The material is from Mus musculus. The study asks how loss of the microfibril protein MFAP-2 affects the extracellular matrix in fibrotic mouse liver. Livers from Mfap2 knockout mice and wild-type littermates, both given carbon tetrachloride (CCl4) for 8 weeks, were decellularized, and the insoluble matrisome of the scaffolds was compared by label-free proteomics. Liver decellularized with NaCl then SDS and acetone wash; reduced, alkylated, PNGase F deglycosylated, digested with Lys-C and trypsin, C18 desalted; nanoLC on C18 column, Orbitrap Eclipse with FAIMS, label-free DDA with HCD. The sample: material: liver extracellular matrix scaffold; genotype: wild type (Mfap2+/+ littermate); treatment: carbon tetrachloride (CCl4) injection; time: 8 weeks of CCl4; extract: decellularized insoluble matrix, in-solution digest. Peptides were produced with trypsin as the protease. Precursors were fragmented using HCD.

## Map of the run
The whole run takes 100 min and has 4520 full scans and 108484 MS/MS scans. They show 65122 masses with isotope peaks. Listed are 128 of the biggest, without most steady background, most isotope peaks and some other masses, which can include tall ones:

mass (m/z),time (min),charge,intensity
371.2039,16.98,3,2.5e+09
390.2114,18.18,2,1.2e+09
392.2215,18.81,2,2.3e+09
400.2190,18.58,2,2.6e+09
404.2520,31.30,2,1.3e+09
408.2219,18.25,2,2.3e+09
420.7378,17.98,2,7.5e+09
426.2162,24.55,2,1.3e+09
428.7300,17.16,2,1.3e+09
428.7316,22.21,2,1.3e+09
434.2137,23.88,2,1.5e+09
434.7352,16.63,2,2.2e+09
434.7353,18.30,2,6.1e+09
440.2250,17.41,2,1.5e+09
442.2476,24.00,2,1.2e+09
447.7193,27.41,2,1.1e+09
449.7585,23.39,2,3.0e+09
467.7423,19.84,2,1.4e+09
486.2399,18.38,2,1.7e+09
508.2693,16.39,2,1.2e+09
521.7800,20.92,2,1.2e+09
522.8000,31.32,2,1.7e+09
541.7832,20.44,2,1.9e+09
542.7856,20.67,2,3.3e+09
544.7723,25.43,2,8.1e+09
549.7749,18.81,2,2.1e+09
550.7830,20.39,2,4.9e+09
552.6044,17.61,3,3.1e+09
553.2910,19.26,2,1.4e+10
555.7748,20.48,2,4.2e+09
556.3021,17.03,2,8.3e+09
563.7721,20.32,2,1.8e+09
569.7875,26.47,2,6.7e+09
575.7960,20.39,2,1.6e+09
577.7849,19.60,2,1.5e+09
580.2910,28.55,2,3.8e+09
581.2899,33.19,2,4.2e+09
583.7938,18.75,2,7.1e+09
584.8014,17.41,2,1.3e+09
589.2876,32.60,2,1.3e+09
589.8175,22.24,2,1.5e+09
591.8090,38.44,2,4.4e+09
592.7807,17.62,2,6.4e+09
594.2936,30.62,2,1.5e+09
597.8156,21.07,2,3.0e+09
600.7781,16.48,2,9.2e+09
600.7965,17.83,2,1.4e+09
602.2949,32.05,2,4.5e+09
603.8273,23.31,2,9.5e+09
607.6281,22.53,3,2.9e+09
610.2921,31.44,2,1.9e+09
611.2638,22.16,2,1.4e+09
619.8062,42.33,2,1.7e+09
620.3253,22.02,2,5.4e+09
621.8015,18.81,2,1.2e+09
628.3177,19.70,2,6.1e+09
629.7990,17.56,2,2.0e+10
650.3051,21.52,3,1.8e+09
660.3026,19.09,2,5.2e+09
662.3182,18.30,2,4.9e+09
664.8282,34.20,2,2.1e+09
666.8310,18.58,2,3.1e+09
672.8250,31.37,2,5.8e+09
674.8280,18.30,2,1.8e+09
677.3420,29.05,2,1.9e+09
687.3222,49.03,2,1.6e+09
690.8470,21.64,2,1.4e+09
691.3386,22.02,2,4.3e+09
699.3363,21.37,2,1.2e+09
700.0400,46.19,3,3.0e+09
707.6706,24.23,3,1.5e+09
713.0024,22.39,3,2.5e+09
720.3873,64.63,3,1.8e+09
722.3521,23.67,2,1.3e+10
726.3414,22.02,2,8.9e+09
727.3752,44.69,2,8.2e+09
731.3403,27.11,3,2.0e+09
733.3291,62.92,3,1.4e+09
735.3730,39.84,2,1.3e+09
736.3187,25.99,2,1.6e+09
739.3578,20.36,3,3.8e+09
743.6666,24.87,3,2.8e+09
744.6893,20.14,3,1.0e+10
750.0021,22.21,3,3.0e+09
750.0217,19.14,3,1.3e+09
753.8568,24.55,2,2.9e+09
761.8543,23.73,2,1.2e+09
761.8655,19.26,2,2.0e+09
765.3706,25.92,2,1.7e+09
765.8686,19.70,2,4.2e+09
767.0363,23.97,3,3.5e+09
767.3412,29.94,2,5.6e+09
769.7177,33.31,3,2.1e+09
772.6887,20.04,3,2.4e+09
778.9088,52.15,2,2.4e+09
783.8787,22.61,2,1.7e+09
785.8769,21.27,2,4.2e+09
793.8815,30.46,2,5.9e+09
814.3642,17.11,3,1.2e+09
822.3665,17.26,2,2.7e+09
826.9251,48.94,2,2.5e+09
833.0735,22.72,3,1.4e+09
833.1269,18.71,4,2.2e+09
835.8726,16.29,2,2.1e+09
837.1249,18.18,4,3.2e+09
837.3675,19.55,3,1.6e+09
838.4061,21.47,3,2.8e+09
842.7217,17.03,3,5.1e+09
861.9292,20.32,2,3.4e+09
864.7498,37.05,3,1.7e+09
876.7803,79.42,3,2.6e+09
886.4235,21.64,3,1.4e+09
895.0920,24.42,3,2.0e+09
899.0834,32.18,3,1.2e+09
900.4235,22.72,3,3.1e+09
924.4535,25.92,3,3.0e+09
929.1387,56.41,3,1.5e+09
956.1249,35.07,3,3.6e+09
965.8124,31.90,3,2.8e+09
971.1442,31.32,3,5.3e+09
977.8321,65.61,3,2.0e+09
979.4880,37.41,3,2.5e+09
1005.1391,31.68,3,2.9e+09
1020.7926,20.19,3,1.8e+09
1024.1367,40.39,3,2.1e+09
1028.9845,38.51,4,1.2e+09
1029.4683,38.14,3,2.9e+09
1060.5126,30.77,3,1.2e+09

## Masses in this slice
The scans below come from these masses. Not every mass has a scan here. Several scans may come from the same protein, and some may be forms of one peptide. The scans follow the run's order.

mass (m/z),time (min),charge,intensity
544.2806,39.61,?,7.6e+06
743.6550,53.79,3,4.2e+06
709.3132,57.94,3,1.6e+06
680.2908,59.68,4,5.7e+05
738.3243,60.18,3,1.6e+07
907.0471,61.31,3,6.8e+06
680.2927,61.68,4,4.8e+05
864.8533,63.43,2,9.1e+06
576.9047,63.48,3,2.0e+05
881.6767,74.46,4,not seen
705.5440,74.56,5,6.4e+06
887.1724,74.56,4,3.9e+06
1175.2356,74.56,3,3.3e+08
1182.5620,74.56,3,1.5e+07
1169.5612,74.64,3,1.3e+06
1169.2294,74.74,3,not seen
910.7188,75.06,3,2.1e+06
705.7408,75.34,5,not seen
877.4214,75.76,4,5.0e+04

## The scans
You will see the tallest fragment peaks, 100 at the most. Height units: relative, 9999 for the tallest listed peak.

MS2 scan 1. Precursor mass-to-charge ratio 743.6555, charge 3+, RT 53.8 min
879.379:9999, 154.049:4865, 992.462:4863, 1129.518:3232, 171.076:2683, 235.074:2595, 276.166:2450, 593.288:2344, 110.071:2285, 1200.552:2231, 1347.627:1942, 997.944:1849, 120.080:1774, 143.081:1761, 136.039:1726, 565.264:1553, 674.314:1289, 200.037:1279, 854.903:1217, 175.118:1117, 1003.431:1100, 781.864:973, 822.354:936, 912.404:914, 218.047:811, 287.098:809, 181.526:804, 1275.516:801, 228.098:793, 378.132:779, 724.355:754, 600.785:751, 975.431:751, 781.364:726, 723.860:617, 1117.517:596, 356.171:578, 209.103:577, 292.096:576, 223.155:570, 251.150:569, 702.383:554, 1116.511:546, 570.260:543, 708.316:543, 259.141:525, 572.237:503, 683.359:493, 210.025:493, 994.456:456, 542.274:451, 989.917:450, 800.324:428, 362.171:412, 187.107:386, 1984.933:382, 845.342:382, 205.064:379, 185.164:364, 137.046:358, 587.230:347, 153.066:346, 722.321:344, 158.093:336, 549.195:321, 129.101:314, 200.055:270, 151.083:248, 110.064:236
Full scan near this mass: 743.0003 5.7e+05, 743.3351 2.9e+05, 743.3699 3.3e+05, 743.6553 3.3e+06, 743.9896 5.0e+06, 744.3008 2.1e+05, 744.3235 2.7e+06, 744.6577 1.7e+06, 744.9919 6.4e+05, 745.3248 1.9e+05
Rank 1: SM[Oxidation]GNDFDVFAHIGNDTSETR - 0.99
Interpreted peaks: 175.118 is y1 +R | 276.166 is y2 +T | 593.288 is y5 +TSE | 708.316 is y6 +D | 822.354 is y7 +N | 879.379 is y8 +G | 992.462 is y9 +I | 1129.518 is y10 +H | 565.264 is y10 2+ | 1200.552 is y11 +A | 600.785 is y11 2+ | 1347.627 is y12 +F | 674.314 is y12 2+ | 781.364 is y14 2+ +DV | 854.903 is y15 2+ +F | 912.404 is y16 2+ +D | 997.944 is y18 2+ +GN | 235.074 is b2 +SM[Oxidation] | 292.096 is b3 +G | 158.093 is y1-NH3 | 259.141 is y2-NH3 | 975.431 is y9-NH3 | 171.076 is b2-CH4SO | 228.098 is b3-CH4SO | 722.321 is prec-CH4SO 3+ | 205.064 is internal-M[Oxidation]G | 209.103 is internal-AH | 223.155 is internal-HI-CO | 251.150 is internal-HI | 287.098 is internal-GND | 356.171 is internal-FAH | 362.171 is internal-FDV | 110.071 is imm H | 120.080 is imm F | 781.864 is y14 2+ iso1

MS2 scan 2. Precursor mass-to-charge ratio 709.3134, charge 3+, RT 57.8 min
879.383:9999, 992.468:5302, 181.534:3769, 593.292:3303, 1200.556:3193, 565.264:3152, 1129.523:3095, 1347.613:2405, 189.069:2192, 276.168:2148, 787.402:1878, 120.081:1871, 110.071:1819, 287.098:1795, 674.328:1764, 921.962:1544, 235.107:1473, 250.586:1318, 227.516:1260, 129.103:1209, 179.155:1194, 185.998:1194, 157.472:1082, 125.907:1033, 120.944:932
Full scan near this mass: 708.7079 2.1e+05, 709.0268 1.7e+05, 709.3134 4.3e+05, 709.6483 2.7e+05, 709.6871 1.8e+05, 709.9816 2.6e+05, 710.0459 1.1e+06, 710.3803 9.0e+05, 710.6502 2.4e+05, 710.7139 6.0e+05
Relative to scan 1, the neutral mass is about 103.03 Da lighter. Shared peaks include scan 1's y5, y8, y9, y10, y10 2+, y11, y12 and y12 2+. Moved by the same mass: scan 1's b3 to 189.069 (b2 here).
Rank 1: MGNDFDVFAHIGNDTSETR - 0.90
Interpreted peaks: 276.168 is y2 +TR | 593.292 is y5 +TSE | 879.383 is y8 +GND | 992.468 is y9 +I | 1129.523 is y10 +H | 565.264 is y10 2+ | 1200.556 is y11 +A | 1347.613 is y12 +F | 674.328 is y12 2+ | 189.069 is b2 +MG | 287.098 is internal-GND | 110.071 is imm H | 120.081 is imm F

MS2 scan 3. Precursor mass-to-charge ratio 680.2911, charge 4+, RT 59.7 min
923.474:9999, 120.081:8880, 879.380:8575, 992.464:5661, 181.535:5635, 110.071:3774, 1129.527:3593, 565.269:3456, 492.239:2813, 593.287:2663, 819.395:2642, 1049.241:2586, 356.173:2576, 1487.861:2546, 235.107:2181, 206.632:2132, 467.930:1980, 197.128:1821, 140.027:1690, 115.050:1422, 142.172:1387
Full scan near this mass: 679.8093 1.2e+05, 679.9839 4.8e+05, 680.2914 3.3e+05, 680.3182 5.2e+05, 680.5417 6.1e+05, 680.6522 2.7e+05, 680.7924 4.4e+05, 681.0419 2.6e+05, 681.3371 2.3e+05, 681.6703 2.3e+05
Rank 1: VGDSM[Oxidation]SMGNDFDVFAHIGNDTSETR - 0.30; else VGDSMSM[Oxidation]GNDFDVFAHIGNDTSETR - 0.30
Localization is not certain.
Interpreted peaks (top candidate): 492.239 is y4 | 593.287 is y5 +T | 879.380 is y8 +GND | 992.464 is y9 +I | 1129.527 is y10 +H | 565.269 is y10 2+ | 356.173 is internal-FAH | 110.071 is imm H | 120.081 is imm F

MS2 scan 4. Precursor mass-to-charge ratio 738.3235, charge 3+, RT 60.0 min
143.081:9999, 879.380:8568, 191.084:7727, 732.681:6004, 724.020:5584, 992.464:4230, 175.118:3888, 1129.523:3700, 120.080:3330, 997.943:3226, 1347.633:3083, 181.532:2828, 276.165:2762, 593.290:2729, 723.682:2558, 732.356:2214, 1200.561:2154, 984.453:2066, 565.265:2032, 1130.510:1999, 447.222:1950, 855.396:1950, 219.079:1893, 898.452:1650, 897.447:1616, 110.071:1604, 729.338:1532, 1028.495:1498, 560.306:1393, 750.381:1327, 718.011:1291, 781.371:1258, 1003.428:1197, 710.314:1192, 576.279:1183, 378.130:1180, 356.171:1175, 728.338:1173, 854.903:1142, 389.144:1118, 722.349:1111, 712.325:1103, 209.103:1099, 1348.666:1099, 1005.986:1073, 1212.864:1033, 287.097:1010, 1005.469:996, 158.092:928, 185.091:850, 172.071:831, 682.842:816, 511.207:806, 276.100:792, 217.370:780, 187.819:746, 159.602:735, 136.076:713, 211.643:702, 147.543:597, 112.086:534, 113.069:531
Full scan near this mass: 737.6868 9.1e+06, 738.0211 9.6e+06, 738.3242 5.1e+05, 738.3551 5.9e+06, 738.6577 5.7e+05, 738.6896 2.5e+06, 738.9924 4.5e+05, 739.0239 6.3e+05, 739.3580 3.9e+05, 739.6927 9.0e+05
Against scan 1, the neutral mass is about 16.00 Da lighter. The peaks in common include scan 1's y9, y10, y10 2+, y11, y12, y14 2+, y15 2+ and y18 2+. Shifted by that mass: scan 1's b2 to 219.079, b3 to 276.100.
Rank 1: SMGNDFDVFAHIGNDTSETR - 0.99
Interpreted peaks: 175.118 is y1 +R | 276.165 is y2 +T | 593.290 is y5 +TSE | 879.380 is y8 +GND | 992.464 is y9 +I | 1129.523 is y10 +H | 565.265 is y10 2+ | 1200.561 is y11 +A | 1347.633 is y12 +F | 781.371 is y14 2+ +DV | 854.903 is y15 2+ +F | 997.943 is y18 2+ +GND | 219.079 is b2 +SM | 276.100 is b3 +G | 158.092 is y1-NH3 | 191.084 is a2 | 172.071 is internal-GN | 209.103 is internal-AH | 287.097 is internal-GND | 356.171 is internal-FAH | 378.130 is internal-DFD | 110.071 is imm H | 112.086 is imm R-NH3 | 120.080 is imm F

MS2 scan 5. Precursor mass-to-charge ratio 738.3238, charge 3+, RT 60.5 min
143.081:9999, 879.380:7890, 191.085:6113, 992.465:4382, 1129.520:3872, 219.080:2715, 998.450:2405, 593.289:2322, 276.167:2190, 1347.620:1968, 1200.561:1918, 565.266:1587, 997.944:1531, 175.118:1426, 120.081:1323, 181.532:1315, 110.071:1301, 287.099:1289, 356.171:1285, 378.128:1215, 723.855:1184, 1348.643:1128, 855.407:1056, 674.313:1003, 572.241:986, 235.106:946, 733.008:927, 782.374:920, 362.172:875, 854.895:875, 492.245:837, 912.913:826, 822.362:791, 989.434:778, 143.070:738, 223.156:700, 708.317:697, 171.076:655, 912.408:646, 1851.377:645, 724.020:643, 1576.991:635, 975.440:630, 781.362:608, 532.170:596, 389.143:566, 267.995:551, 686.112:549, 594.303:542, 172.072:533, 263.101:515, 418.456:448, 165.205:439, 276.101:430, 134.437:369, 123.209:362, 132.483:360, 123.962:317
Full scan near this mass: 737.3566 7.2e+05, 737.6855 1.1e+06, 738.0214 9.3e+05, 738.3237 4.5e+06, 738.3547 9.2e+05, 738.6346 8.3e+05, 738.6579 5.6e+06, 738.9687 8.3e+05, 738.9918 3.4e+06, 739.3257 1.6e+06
The same precursor as scan 4. Shared peaks include that scan's y9, y10, y10 2+, y11, y12, y14 2+, y15 2+ and y18 2+.
Rank 1: SMGNDFDVFAHIGNDTSETR - 0.99
Interpreted peaks: 175.118 is y1 +R | 276.167 is y2 +T | 492.245 is y4 +SE | 593.289 is y5 +T | 708.317 is y6 +D | 822.362 is y7 +N | 879.380 is y8 +G | 992.465 is y9 +I | 1129.520 is y10 +H | 565.266 is y10 2+ | 1200.561 is y11 +A | 1347.620 is y12 +F | 674.313 is y12 2+ | 723.855 is y13 2+ +V | 781.362 is y14 2+ +D | 854.895 is y15 2+ +F | 912.408 is y16 2+ +D | 997.944 is y18 2+ +GN | 219.080 is b2 +SM | 276.101 is b3 +G | 975.440 is y9-NH3 | 989.434 is y18-NH3 2+ | 191.085 is a2 | 172.072 is internal-GN | 235.106 is internal-DF-CO | 263.101 is internal-DF | 287.099 is internal-GND | 356.171 is internal-FAH | 362.172 is internal-FDV | 378.128 is internal-DFD | 110.071 is imm H | 120.081 is imm F | 912.913 is y16 2+ iso1 | 998.450 is y18 2+ iso1

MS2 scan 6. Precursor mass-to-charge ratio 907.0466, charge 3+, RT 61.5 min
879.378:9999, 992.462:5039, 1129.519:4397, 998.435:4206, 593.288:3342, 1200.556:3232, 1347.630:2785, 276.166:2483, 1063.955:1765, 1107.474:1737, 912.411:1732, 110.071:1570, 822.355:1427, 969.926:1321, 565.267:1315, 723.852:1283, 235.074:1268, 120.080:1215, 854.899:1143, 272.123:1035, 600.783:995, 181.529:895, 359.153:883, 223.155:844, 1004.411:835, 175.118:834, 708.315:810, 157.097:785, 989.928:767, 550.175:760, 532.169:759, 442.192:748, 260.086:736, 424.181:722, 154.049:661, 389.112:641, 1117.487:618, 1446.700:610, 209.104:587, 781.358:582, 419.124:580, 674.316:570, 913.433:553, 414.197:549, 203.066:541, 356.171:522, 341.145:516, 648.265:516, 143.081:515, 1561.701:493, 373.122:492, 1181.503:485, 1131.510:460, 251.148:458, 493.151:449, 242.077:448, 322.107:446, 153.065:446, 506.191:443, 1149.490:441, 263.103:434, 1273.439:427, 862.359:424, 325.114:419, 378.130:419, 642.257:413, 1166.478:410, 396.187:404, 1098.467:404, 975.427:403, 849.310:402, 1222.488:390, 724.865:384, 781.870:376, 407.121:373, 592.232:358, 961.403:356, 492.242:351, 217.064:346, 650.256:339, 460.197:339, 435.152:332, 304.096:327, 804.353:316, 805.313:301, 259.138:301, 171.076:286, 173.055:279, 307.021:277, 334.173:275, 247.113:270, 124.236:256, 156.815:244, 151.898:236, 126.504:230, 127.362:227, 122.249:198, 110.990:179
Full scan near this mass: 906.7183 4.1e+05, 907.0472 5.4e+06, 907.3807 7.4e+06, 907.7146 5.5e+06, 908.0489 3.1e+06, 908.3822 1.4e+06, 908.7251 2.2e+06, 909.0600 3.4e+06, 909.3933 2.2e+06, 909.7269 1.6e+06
Against scan 1, the neutral mass is about 490.17 Da heavier. Shared peaks include that scan's y10 2+, y11, y11 2+, y12, y12 2+, y14 2+, y15 2+ and y16 2+.
Rank 1: VGDSM[Oxidation]SMGN[Deamidated]DFDVFAHIGNDTSETR - 0.99
Interpreted peaks: 175.118 is y1 +R | 276.166 is y2 +T | 492.242 is y4 +SE | 593.288 is y5 +T | 708.315 is y6 +D | 822.355 is y7 +N | 879.378 is y8 +G | 992.462 is y9 +I | 1129.519 is y10 +H | 565.267 is y10 2+ | 1200.556 is y11 +A | 600.783 is y11 2+ | 1347.630 is y12 +F | 674.316 is y12 2+ | 1446.700 is y13 +V | 723.852 is y13 2+ | 781.358 is y14 2+ +D | 854.899 is y15 2+ +F | 912.411 is y16 2+ +D | 969.926 is y17 2+ +N[Deamidated] | 998.435 is y18 2+ +G | 1063.955 is y19 2+ +M | 1107.474 is y20 2+ +S | 157.097 is b2 +VG | 272.123 is b3 +D | 359.153 is b4 +S | 506.191 is b5 +M[Oxidation] | 1273.439 is b12 | 1222.488 is b23 2+ | 259.138 is y2-NH3 | 804.353 is y7-H2O | 862.359 is y8-NH3 | 975.427 is y9-NH3 | 961.403 is y17-NH3 2+ | 989.928 is y18-NH3 2+ | 1098.467 is y20-H2O 2+ | 341.145 is b4-H2O | 442.192 is b5-CH4SO | 173.055 is internal-GD | 203.066 is internal-DS | 209.104 is internal-AH | 217.064 is internal-SM[Oxidation]-H2O | 223.155 is internal-HI-CO | 235.074 is internal-SM[Oxidation] | 242.077 is internal-GDS-H2O | 251.148 is internal-HI | 260.086 is internal-GDS | 263.103 is internal-DF | 304.096 is internal-MGN[Deamidated] | 322.107 is internal-SM[Oxidation]S | 356.171 is internal-FAH | 378.130 is internal-N[Deamidated]DF | 407.121 is internal-GDSM[Oxidation] | 419.124 is internal-MGN[Deamidated]D | 435.152 is internal-GN[Deamidated]DF | 110.071 is imm H | 120.080 is imm F

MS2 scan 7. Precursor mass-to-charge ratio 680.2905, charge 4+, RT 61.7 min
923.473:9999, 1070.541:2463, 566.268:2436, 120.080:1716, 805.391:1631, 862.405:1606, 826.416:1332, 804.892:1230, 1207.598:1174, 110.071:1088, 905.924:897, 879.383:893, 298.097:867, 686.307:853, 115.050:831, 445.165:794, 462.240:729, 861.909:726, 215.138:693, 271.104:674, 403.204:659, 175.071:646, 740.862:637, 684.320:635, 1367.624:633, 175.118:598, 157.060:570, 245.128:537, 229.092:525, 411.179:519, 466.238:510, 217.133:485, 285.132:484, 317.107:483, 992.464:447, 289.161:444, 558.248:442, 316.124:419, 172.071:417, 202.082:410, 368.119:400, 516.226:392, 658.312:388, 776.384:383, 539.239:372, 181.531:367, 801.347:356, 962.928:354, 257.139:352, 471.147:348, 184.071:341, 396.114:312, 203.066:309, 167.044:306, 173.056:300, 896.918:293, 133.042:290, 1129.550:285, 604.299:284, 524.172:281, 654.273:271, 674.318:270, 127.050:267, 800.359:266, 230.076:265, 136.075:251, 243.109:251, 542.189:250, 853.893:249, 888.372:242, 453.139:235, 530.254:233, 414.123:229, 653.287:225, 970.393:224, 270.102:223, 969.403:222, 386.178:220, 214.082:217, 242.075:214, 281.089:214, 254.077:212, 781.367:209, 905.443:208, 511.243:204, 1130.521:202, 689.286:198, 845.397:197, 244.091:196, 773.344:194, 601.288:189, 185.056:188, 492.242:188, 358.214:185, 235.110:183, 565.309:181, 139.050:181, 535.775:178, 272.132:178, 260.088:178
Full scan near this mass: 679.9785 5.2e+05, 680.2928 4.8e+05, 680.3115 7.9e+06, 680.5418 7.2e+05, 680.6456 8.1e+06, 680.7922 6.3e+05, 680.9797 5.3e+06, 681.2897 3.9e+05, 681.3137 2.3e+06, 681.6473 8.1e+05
Rank 1: VGDSM[Oxidation]SMGNDFDVFAHIGNDTSETR - 0.45; else VGDSMSM[Oxidation]GNDFDVFAHIGNDTSETR - 0.45
Localization is not certain.
Interpreted peaks (top candidate): 175.118 is y1 +R | 492.242 is y4 +SET | 879.383 is y8 | 992.464 is y9 +I | 674.318 is y12 2+ +FAH | 781.367 is y14 2+ +DV | 110.071 is imm H | 120.080 is imm F

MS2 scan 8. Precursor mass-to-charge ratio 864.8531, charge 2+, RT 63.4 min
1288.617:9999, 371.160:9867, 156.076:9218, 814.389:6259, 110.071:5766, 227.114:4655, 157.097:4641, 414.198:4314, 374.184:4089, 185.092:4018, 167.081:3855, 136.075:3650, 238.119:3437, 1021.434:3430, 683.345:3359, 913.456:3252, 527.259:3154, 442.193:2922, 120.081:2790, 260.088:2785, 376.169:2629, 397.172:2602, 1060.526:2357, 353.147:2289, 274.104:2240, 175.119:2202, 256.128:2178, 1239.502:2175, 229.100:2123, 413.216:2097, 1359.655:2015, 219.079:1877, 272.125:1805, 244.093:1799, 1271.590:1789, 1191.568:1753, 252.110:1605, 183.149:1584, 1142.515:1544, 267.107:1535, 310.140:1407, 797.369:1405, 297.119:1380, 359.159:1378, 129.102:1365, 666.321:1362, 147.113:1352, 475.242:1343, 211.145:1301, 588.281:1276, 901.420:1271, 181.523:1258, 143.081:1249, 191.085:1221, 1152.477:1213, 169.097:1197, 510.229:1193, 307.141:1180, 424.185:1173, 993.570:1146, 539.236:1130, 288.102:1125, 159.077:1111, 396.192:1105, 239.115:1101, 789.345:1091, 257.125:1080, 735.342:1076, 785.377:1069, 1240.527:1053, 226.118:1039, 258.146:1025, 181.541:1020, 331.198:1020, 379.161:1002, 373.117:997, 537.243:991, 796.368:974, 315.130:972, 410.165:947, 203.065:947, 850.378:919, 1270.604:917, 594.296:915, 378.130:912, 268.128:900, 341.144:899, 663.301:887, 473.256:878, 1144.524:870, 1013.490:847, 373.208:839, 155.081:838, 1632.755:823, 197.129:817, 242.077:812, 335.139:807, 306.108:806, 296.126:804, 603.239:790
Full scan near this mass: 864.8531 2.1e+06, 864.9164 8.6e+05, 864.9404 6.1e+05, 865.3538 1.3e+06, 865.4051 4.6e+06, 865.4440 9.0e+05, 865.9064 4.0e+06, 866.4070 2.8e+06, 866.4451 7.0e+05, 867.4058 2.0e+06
Against scan 6, the neutral mass is about 990.43 Da lighter. The peaks in common include that scan's b2, b3 and b4.
Rank 1: VGDSMSMGNDFDVFAH - 0.99
Interpreted peaks: 156.076 is y1 +H | 227.114 is y2 +A | 374.184 is y3 +F | 473.256 is y4 +V | 588.281 is y5 +D | 735.342 is y6 +F | 850.378 is y7 +D | 1021.434 is y9 +GN | 1152.477 is y10 +M | 1239.502 is y11 +S | 157.097 is b2 +VG | 272.125 is b3 +D | 359.159 is b4 +S | 341.144 is b4-H2O | 129.102 is a2 | 242.077 is internal-GDS-H2O | 260.088 is internal-GDS | 378.130 is internal-DFD | 110.071 is imm H | 120.081 is imm F

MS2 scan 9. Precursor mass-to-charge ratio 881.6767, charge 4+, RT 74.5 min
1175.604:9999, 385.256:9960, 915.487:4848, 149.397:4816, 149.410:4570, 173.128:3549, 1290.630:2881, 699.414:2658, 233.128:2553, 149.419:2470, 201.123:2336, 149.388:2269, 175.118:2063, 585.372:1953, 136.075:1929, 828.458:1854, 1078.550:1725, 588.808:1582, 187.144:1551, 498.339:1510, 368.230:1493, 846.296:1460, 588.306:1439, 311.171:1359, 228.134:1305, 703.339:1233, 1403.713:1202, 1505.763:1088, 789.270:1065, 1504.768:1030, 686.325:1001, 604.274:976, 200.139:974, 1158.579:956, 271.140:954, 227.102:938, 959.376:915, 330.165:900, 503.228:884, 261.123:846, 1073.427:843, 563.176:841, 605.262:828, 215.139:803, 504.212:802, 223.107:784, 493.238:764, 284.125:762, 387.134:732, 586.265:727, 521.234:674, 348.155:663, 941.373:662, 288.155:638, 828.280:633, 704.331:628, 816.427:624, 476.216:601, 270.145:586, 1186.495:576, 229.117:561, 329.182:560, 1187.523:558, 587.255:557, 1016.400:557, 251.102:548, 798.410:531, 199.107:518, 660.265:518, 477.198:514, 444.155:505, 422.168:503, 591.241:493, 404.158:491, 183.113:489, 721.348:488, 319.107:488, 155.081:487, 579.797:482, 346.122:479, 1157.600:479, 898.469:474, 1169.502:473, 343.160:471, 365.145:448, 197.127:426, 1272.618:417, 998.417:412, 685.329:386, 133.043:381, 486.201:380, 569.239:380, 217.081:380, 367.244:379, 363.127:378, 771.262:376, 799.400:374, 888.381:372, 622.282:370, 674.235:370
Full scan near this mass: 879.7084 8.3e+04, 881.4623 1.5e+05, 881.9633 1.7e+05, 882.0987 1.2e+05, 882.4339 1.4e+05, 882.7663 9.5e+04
Rank 1: TVSYNGVLGPEC[Carbamidomethyl]GTEDINLTLDPYSENSIPLR - 0.99
Interpreted peaks: 175.118 is y1 +R | 385.256 is y3 +PL | 498.339 is y4 +I | 585.372 is y5 +S | 699.414 is y6 +N | 828.458 is y7 +E | 915.487 is y8 +S | 1078.550 is y9 +Y | 1175.604 is y10 +P | 588.306 is y10 2+ | 1290.630 is y11 +D | 1403.713 is y12 +L | 1504.768 is y13 +T | 201.123 is b2 +TV | 288.155 is b3 +S | 622.282 is b6 +YNG | 721.348 is b7 +V | 367.244 is y3-H2O | 368.230 is y3-NH3 | 898.469 is y8-NH3 | 1157.600 is y10-H2O | 1158.579 is y10-NH3 | 579.797 is y10-NH3 2+ | 1272.618 is y11-H2O | 183.113 is b2-H2O | 270.145 is b3-H2O | 604.274 is b6-H2O | 703.339 is b7-H2O | 816.427 is b8-H2O | 173.128 is a2 | 155.081 is internal-GP | 187.144 is internal-LT-CO | 197.127 is internal-LT-H2O | 199.107 is internal-PE-CO | 200.139 is internal-IN-CO | 215.139 is internal-LT | 217.081 is internal-SE | 223.107 is internal-SY-CO | 227.102 is internal-PE | 228.134 is internal-IN | 229.117 is internal-DI | 233.128 is internal-PY-CO | 251.102 is internal-SY | 261.123 is internal-PY | 271.140 is internal-NGV | 284.125 is internal-GPE | 311.171 is internal-NLT-H2O | 319.107 is internal-C[Carbamidomethyl]GT | 329.182 is internal-NLT | 330.165 is internal-TLD | 343.160 is internal-DIN | 346.122 is internal-TED | 348.155 is internal-PYS | 365.145 is internal-SYN | 387.134 is internal-PEC[Carbamidomethyl] | 422.168 is internal-SYNG | 444.155 is internal-GPEC[Carbamidomethyl] | 477.198 is internal-PYSE | 591.241 is internal-PYSEN | 133.043 is imm C(cam) | 136.075 is imm Y | 588.808 is y10 2+ iso1 | 1505.763 is y13 iso1

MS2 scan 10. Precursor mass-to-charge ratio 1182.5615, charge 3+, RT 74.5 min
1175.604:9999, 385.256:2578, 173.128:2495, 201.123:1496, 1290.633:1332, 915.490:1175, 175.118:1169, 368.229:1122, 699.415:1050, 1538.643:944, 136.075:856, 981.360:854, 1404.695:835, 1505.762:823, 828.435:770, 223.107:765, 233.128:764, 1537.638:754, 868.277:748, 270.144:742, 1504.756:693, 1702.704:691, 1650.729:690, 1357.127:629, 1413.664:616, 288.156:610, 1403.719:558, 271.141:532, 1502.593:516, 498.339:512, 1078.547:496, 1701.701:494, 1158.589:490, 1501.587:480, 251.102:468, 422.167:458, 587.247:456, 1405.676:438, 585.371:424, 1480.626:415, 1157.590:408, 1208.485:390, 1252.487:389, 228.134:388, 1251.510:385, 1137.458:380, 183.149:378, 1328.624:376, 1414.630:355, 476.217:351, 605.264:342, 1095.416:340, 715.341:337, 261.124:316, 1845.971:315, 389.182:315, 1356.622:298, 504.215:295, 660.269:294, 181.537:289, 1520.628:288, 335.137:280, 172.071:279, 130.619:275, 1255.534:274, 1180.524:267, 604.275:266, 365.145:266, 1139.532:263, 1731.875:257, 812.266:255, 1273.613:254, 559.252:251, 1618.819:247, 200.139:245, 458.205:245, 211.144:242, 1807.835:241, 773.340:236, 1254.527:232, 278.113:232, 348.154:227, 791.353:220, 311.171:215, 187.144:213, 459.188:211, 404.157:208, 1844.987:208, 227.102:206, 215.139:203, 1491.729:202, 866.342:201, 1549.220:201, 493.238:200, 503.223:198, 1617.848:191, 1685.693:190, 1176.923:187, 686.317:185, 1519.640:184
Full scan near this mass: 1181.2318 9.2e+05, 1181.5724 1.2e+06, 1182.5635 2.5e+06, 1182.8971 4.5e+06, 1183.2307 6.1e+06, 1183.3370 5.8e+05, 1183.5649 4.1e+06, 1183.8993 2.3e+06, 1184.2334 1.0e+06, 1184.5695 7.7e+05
Against scan 9, the neutral mass is about 21.98 Da heavier. Shared peaks include that scan's y5, y6, y8, y9, y10, y11, y12 and y13.
Rank 1: TVSYNGVLGPEC[Carbamidomethyl]GTEDINLTLDPYSENSIPLR and a sodium ion in place of a proton (+21.982 Da), position not fixed by the fragments - 0.90
Interpreted peaks: 175.118 is y1 +R | 385.256 is y3 +PL | 498.339 is y4 +I | 585.371 is y5 +S | 699.415 is y6 +N | 915.490 is y8 +SE | 1078.547 is y9 +Y | 1175.604 is y10 +P | 1290.633 is y11 +D | 1403.719 is y12 +L | 1504.756 is y13 +T | 1617.848 is y14 +L | 1731.875 is y15 +N | 1844.987 is y16 +I | 1356.622 is y24 2+ | 201.123 is b2 +TV | 288.156 is b3 +S | 1139.532 is b11 | 1701.701 is b16 | 368.229 is y3-NH3 | 1157.590 is y10-H2O | 1158.589 is y10-NH3 | 1273.613 is y11-NH3 | 270.144 is b3-H2O | 604.275 is b6-H2O | 173.128 is a2 | 172.071 is internal-NG | 183.149 is internal-IP-CO | 187.144 is internal-LT-CO | 200.139 is internal-IN-CO | 211.144 is internal-IP | 215.139 is internal-LT | 223.107 is internal-SY-CO | 228.134 is internal-IN | 233.128 is internal-PY-CO | 251.102 is internal-SY | 261.124 is internal-PY | 271.141 is internal-NGV | 278.113 is internal-YN | 335.137 is internal-YNG | 348.154 is internal-PYS | 365.145 is internal-SYN | 422.167 is internal-SYNG | 136.075 is imm Y | 1357.127 is y24 2+ iso1 | 1505.762 is y13 iso1 | 1702.704 is b16 iso1

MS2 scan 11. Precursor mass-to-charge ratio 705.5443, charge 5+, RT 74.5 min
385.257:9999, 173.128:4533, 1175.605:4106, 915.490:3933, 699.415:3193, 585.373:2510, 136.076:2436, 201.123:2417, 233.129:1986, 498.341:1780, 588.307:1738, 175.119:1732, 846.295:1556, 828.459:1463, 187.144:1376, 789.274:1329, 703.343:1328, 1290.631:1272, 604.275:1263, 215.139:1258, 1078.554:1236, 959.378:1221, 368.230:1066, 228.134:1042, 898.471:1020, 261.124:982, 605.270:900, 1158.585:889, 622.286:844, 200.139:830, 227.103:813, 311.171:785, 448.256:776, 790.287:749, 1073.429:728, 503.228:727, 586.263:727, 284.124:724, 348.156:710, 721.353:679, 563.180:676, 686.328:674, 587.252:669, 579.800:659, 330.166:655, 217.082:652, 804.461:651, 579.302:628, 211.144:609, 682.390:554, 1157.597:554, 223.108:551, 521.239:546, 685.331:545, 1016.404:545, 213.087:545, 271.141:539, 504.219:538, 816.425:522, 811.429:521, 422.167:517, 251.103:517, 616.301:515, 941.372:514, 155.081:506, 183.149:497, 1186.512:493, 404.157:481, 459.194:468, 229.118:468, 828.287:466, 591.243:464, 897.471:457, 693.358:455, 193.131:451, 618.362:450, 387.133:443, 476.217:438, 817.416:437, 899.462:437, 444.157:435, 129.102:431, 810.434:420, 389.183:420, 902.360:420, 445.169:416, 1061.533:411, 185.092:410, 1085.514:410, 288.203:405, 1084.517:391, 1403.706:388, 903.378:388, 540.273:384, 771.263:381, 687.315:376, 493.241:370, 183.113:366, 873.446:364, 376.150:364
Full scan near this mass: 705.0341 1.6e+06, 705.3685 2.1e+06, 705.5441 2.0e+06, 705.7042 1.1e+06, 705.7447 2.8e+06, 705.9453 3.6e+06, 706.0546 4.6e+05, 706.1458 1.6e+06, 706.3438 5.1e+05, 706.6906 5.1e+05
Same neutral mass as scan 9, in a different charge state and at about the same time. Shared peaks include that scan's y6, y7, y8, y9, y10, y10 2+, y11 and y12.
Rank 1: TVSYNGVLGPEC[Carbamidomethyl]GTEDINLTLDPYSENSIPLR - 0.90
Interpreted peaks: 175.119 is y1 +R | 288.203 is y2 +L | 385.257 is y3 +P | 193.131 is y3 2+ | 498.341 is y4 +I | 585.373 is y5 +S | 699.415 is y6 +N | 828.459 is y7 +E | 915.490 is y8 +S | 1078.554 is y9 +Y | 1175.605 is y10 +P | 588.307 is y10 2+ | 1290.631 is y11 +D | 1403.706 is y12 +L | 685.331 is y31 5+ | 201.123 is b2 +TV | 622.286 is b6 | 721.353 is b7 +V | 368.230 is y3-NH3 | 682.390 is y6-NH3 | 811.429 is y7-NH3 | 897.471 is y8-H2O | 898.471 is y8-NH3 | 1061.533 is y9-NH3 | 1157.597 is y10-H2O | 1158.585 is y10-NH3 | 579.302 is y10-H2O 2+ | 693.358 is y12-H2O 2+ | 183.113 is b2-H2O | 604.275 is b6-H2O | 703.343 is b7-H2O | 816.425 is b8-H2O | 817.416 is b8-NH3 | 873.446 is b9-H2O | 173.128 is a2 | 155.081 is internal-GP | 183.149 is internal-IP-CO | 185.092 is internal-DP-CO | 187.144 is internal-LT-CO | 200.139 is internal-IN-CO | 211.144 is internal-IP | 213.087 is internal-DP | 215.139 is internal-LT | 217.082 is internal-SE | 223.108 is internal-SY-CO | 227.103 is internal-PE | 228.134 is internal-IN | 229.118 is internal-DI | 233.129 is internal-PY-CO | 251.103 is internal-SY | 261.124 is internal-PY | 271.141 is internal-NGV | 284.124 is internal-GPE | 330.166 is internal-TLD | 348.156 is internal-PYS | 376.150 is internal-DPY | 387.133 is internal-PEC[Carbamidomethyl] | 422.167 is internal-SYNG | 444.157 is internal-GPEC[Carbamidomethyl] | 591.243 is internal-PYSEN | 136.076 is imm Y | 579.800 is y10-H2O 2+ iso1

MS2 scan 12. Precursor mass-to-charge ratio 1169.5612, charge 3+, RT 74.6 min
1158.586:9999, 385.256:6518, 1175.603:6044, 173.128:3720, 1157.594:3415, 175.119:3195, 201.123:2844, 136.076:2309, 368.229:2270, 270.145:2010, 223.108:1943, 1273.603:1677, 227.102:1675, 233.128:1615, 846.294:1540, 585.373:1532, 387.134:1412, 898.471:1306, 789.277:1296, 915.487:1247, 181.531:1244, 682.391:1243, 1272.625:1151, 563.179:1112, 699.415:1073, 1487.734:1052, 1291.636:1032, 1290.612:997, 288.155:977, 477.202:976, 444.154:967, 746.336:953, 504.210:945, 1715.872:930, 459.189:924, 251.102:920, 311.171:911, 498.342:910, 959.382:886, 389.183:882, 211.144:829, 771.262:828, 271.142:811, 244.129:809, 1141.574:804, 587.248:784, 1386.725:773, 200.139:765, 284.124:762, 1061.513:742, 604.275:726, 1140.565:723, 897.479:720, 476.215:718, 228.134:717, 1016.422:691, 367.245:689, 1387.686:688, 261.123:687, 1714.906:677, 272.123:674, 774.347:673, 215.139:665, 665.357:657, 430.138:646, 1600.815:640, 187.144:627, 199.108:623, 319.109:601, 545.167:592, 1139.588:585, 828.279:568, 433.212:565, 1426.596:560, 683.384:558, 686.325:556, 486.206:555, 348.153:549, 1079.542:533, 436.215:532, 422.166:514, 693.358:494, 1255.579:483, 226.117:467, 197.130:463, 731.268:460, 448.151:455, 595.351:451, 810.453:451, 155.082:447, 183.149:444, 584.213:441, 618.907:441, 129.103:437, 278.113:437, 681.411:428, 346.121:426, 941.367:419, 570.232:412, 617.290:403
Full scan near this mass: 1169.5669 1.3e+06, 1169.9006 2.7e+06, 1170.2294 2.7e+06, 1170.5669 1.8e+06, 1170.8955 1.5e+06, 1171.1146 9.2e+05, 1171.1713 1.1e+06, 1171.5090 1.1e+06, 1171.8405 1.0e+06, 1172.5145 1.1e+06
Rank 1: none found

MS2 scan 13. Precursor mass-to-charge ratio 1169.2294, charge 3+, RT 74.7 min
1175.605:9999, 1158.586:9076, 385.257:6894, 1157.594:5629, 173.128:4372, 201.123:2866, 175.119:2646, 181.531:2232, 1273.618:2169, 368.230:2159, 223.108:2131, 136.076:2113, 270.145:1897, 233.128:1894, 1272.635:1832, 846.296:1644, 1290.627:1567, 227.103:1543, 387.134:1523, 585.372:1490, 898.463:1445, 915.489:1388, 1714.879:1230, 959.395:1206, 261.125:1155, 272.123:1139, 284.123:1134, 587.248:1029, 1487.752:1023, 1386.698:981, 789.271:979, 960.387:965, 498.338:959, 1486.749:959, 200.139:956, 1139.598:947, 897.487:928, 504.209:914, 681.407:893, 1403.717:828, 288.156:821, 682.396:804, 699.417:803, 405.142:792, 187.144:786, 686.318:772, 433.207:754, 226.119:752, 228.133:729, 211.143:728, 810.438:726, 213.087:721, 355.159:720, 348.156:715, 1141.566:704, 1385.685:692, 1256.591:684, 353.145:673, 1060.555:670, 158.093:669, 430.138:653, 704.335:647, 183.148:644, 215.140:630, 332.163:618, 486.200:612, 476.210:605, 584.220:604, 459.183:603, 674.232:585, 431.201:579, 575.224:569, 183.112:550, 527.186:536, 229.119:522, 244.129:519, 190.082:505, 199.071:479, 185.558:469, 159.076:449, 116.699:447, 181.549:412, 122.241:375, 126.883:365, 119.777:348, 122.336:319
Rank 1: not identified

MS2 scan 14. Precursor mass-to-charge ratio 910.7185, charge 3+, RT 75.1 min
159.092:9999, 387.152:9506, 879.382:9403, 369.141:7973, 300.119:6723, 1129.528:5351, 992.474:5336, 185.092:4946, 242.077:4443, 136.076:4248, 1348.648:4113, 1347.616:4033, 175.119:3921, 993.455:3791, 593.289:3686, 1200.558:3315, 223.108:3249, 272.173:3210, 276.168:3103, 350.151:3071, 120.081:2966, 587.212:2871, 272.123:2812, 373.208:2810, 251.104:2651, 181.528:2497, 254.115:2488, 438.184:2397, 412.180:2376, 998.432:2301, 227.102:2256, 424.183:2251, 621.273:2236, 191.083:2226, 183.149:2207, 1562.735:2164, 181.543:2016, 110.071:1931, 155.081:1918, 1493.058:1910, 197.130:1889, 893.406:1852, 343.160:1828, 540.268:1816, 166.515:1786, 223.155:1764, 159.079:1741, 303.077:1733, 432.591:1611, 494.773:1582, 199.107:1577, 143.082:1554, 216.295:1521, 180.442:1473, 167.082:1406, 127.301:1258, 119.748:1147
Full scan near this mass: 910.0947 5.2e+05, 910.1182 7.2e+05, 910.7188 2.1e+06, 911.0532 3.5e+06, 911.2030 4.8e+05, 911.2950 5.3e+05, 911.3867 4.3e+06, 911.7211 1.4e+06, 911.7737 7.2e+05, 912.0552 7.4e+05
Rank 1: [Formyl]-VGDSMSMGNDFDVFAHIGNDTSETR - 0.40
Interpreted peaks: 175.119 is y1 +R | 276.168 is y2 +T | 593.289 is y5 +TSE | 879.382 is y8 +GND | 992.474 is y9 +I | 1129.528 is y10 +H | 1200.558 is y11 +A | 1347.616 is y12 +F | 185.092 is b2 +[Formyl]-VG | 300.119 is b3 +D | 387.152 is b4 +S | 167.082 is b2-H2O | 369.141 is b4-H2O | 587.212 is b6-H2O | 272.123 is a3 | 110.071 is imm H | 120.081 is imm F

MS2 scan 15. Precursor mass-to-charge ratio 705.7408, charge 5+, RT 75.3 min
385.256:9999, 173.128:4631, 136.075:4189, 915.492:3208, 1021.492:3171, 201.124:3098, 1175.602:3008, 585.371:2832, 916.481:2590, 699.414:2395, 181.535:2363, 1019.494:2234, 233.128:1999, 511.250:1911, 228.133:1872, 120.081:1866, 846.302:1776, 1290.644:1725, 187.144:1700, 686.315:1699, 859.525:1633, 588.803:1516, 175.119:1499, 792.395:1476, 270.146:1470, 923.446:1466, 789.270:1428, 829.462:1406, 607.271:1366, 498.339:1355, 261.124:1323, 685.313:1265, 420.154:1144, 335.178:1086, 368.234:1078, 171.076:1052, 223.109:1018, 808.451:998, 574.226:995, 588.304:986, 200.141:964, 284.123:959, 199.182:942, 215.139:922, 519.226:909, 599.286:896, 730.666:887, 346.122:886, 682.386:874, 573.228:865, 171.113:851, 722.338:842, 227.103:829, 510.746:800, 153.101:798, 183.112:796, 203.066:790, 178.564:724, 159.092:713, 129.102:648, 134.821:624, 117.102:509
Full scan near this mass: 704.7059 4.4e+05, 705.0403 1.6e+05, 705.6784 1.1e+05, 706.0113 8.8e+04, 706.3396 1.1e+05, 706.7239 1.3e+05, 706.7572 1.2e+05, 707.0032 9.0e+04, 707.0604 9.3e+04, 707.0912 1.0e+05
Relative to scan 11, this peptide measures about 0.98 Da heavier. The peaks in common include that scan's y3, y4, y5, y6, y8, y10, y10 2+ and y11. Moved by the same mass: scan 11's b7 to 722.338.
Rank 1: TVSYN[Deamidated]GVLGPEC[Carbamidomethyl]GTEDINLTLDPYSENSIPLR - 0.90
Interpreted peaks: 175.119 is y1 +R | 385.256 is y3 +PL | 498.339 is y4 +I | 585.371 is y5 +S | 699.414 is y6 +N | 915.492 is y8 +SE | 1175.602 is y10 +PY | 588.304 is y10 2+ | 1290.644 is y11 +D | 201.124 is b2 +TV | 722.338 is b7 | 368.234 is y3-NH3 | 682.386 is y6-NH3 | 183.112 is b2-H2O | 270.146 is b3-H2O | 173.128 is a2 | 171.113 is internal-LG | 187.144 is internal-LT-CO | 200.141 is internal-IN-CO | 215.139 is internal-LT | 227.103 is internal-PE | 228.133 is internal-IN | 233.128 is internal-PY-CO | 261.124 is internal-PY | 284.123 is internal-GPE | 346.122 is internal-TED | 136.075 is imm Y

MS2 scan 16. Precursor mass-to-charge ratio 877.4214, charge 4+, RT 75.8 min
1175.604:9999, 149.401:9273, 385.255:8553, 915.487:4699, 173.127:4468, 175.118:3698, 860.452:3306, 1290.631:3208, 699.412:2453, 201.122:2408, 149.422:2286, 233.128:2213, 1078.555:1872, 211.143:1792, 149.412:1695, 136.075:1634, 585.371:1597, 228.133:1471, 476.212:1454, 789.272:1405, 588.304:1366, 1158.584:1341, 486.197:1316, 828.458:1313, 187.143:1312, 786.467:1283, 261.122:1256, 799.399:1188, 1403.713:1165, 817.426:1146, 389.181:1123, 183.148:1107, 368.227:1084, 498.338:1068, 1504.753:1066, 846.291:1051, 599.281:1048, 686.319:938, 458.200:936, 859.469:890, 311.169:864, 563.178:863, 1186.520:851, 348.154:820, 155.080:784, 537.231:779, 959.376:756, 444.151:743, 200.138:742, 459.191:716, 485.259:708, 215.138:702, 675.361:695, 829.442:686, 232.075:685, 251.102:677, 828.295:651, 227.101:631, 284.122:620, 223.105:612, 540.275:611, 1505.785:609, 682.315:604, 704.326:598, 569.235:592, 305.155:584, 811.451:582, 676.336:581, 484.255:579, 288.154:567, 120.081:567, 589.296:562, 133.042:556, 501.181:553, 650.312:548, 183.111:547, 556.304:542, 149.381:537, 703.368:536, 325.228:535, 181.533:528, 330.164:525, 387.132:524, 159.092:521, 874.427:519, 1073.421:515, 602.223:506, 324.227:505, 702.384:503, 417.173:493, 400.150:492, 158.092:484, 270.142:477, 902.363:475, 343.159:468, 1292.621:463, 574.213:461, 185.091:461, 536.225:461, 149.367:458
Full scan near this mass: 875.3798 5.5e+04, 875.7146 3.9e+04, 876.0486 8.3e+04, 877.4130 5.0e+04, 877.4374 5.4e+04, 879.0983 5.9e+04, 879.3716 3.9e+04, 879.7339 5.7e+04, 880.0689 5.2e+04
Relative to scan 9, the neutral mass is about 17.02 Da lighter. Recurring here: that scan's y7, y8, y9, y10, y10 2+, y11, y12 and y13. Moved by the same mass: that scan's b7 to 704.326.
Rank 1: TVSYN[Ammonia-loss]GVLGPEC[Carbamidomethyl]GTEDINLTLDPYSENSIPLR - 0.70
Interpreted peaks: 175.118 is y1 +R | 385.255 is y3 +PL | 498.338 is y4 +I | 585.371 is y5 +S | 699.412 is y6 +N | 828.458 is y7 +E | 915.487 is y8 +S | 1078.555 is y9 +Y | 1175.604 is y10 +P | 588.304 is y10 2+ | 1290.631 is y11 +D | 1403.713 is y12 +L | 1504.753 is y13 +T | 201.122 is b2 +TV | 288.154 is b3 +S | 704.326 is b7 | 874.427 is b9 +LG | 158.092 is y1-NH3 | 368.227 is y3-NH3 | 1158.584 is y10-NH3 | 183.111 is b2-H2O | 270.142 is b3-H2O | 686.319 is b7-H2O | 799.399 is b8-H2O | 173.127 is a2 | 155.080 is internal-GP | 183.148 is internal-IP-CO | 187.143 is internal-LT-CO | 200.138 is internal-IN-CO | 211.143 is internal-IP | 215.138 is internal-LT | 223.105 is internal-SY-CO | 227.101 is internal-PE | 228.133 is internal-IN | 233.128 is internal-PY-CO | 251.102 is internal-SY | 261.122 is internal-PY | 284.122 is internal-GPE | 324.227 is internal-IPL | 330.164 is internal-TLD | 343.159 is internal-DIN | 348.154 is internal-PYS | 387.132 is internal-PEC[Carbamidomethyl] | 417.173 is internal-YN[Ammonia-loss]GV | 444.151 is internal-GPEC[Carbamidomethyl] | 133.042 is imm C(cam) | 136.075 is imm Y

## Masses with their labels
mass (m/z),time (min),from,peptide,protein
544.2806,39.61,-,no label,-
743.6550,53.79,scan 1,SM[Oxidation]GNDFDVFAHIGNDTSETR,Tgm2
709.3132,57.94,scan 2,MGNDFDVFAHIGNDTSETR,Tgm2
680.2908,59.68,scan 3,VGDSM[Oxidation]SMGNDFDVFAHIGNDTSETR (only a guess),"Tgm2, if the peptide is right"
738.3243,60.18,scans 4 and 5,SMGNDFDVFAHIGNDTSETR,Tgm2
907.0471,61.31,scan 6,VGDSM[Oxidation]SMGN[Deamidated]DFDVFAHIGNDTSETR,Tgm2
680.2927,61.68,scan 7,VGDSM[Oxidation]SMGNDFDVFAHIGNDTSETR (site uncertain),Tgm2
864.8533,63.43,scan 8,VGDSMSMGNDFDVFAH,Tgm2
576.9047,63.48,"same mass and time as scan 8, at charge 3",VGDSMSMGNDFDVFAH,Tgm2
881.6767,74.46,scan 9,TVSYNGVLGPEC[Carbamidomethyl]GTEDINLTLDPYSENSIPLR,Tgm2
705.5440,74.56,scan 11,TVSYNGVLGPEC[Carbamidomethyl]GTEDINLTLDPYSENSIPLR,Tgm2
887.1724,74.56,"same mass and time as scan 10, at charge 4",TVSYNGVLGPEC[Carbamidomethyl]GTEDINLTLDPYSENSIPLR with a sodium ion in place of a proton (+21.982 Da) (unlocalised),Tgm2
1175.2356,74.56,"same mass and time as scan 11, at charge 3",TVSYNGVLGPEC[Carbamidomethyl]GTEDINLTLDPYSENSIPLR,Tgm2
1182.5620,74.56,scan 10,TVSYNGVLGPEC[Carbamidomethyl]GTEDINLTLDPYSENSIPLR + a sodium ion in place of a proton (+21.982 Da) (site open),Tgm2
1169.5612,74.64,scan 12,no label,-
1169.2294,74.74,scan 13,no label,-
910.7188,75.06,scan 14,[Formyl]-VGDSMSMGNDFDVFAHIGNDTSETR (only a guess),"Tgm2, if the peptide is right"
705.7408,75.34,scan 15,TVSYN[Deamidated]GVLGPEC[Carbamidomethyl]GTEDINLTLDPYSENSIPLR,Tgm2
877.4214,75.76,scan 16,TVSYN[Ammonia-loss]GVLGPEC[Carbamidomethyl]GTEDINLTLDPYSENSIPLR (uncertain),"Tgm2, if the peptide is right"

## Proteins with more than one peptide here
- Scans 1, 2, 4, 5, 6, 7, 8, 9, 10, 11 and 15: 5 peptides of Protein-glutamine gamma-glutamyltransferase 2 (Tgm2, P21981). These scans cover residues 479-503 and 513-544 of its 686 residues. Scans 3, 14 and 16 may belong here too.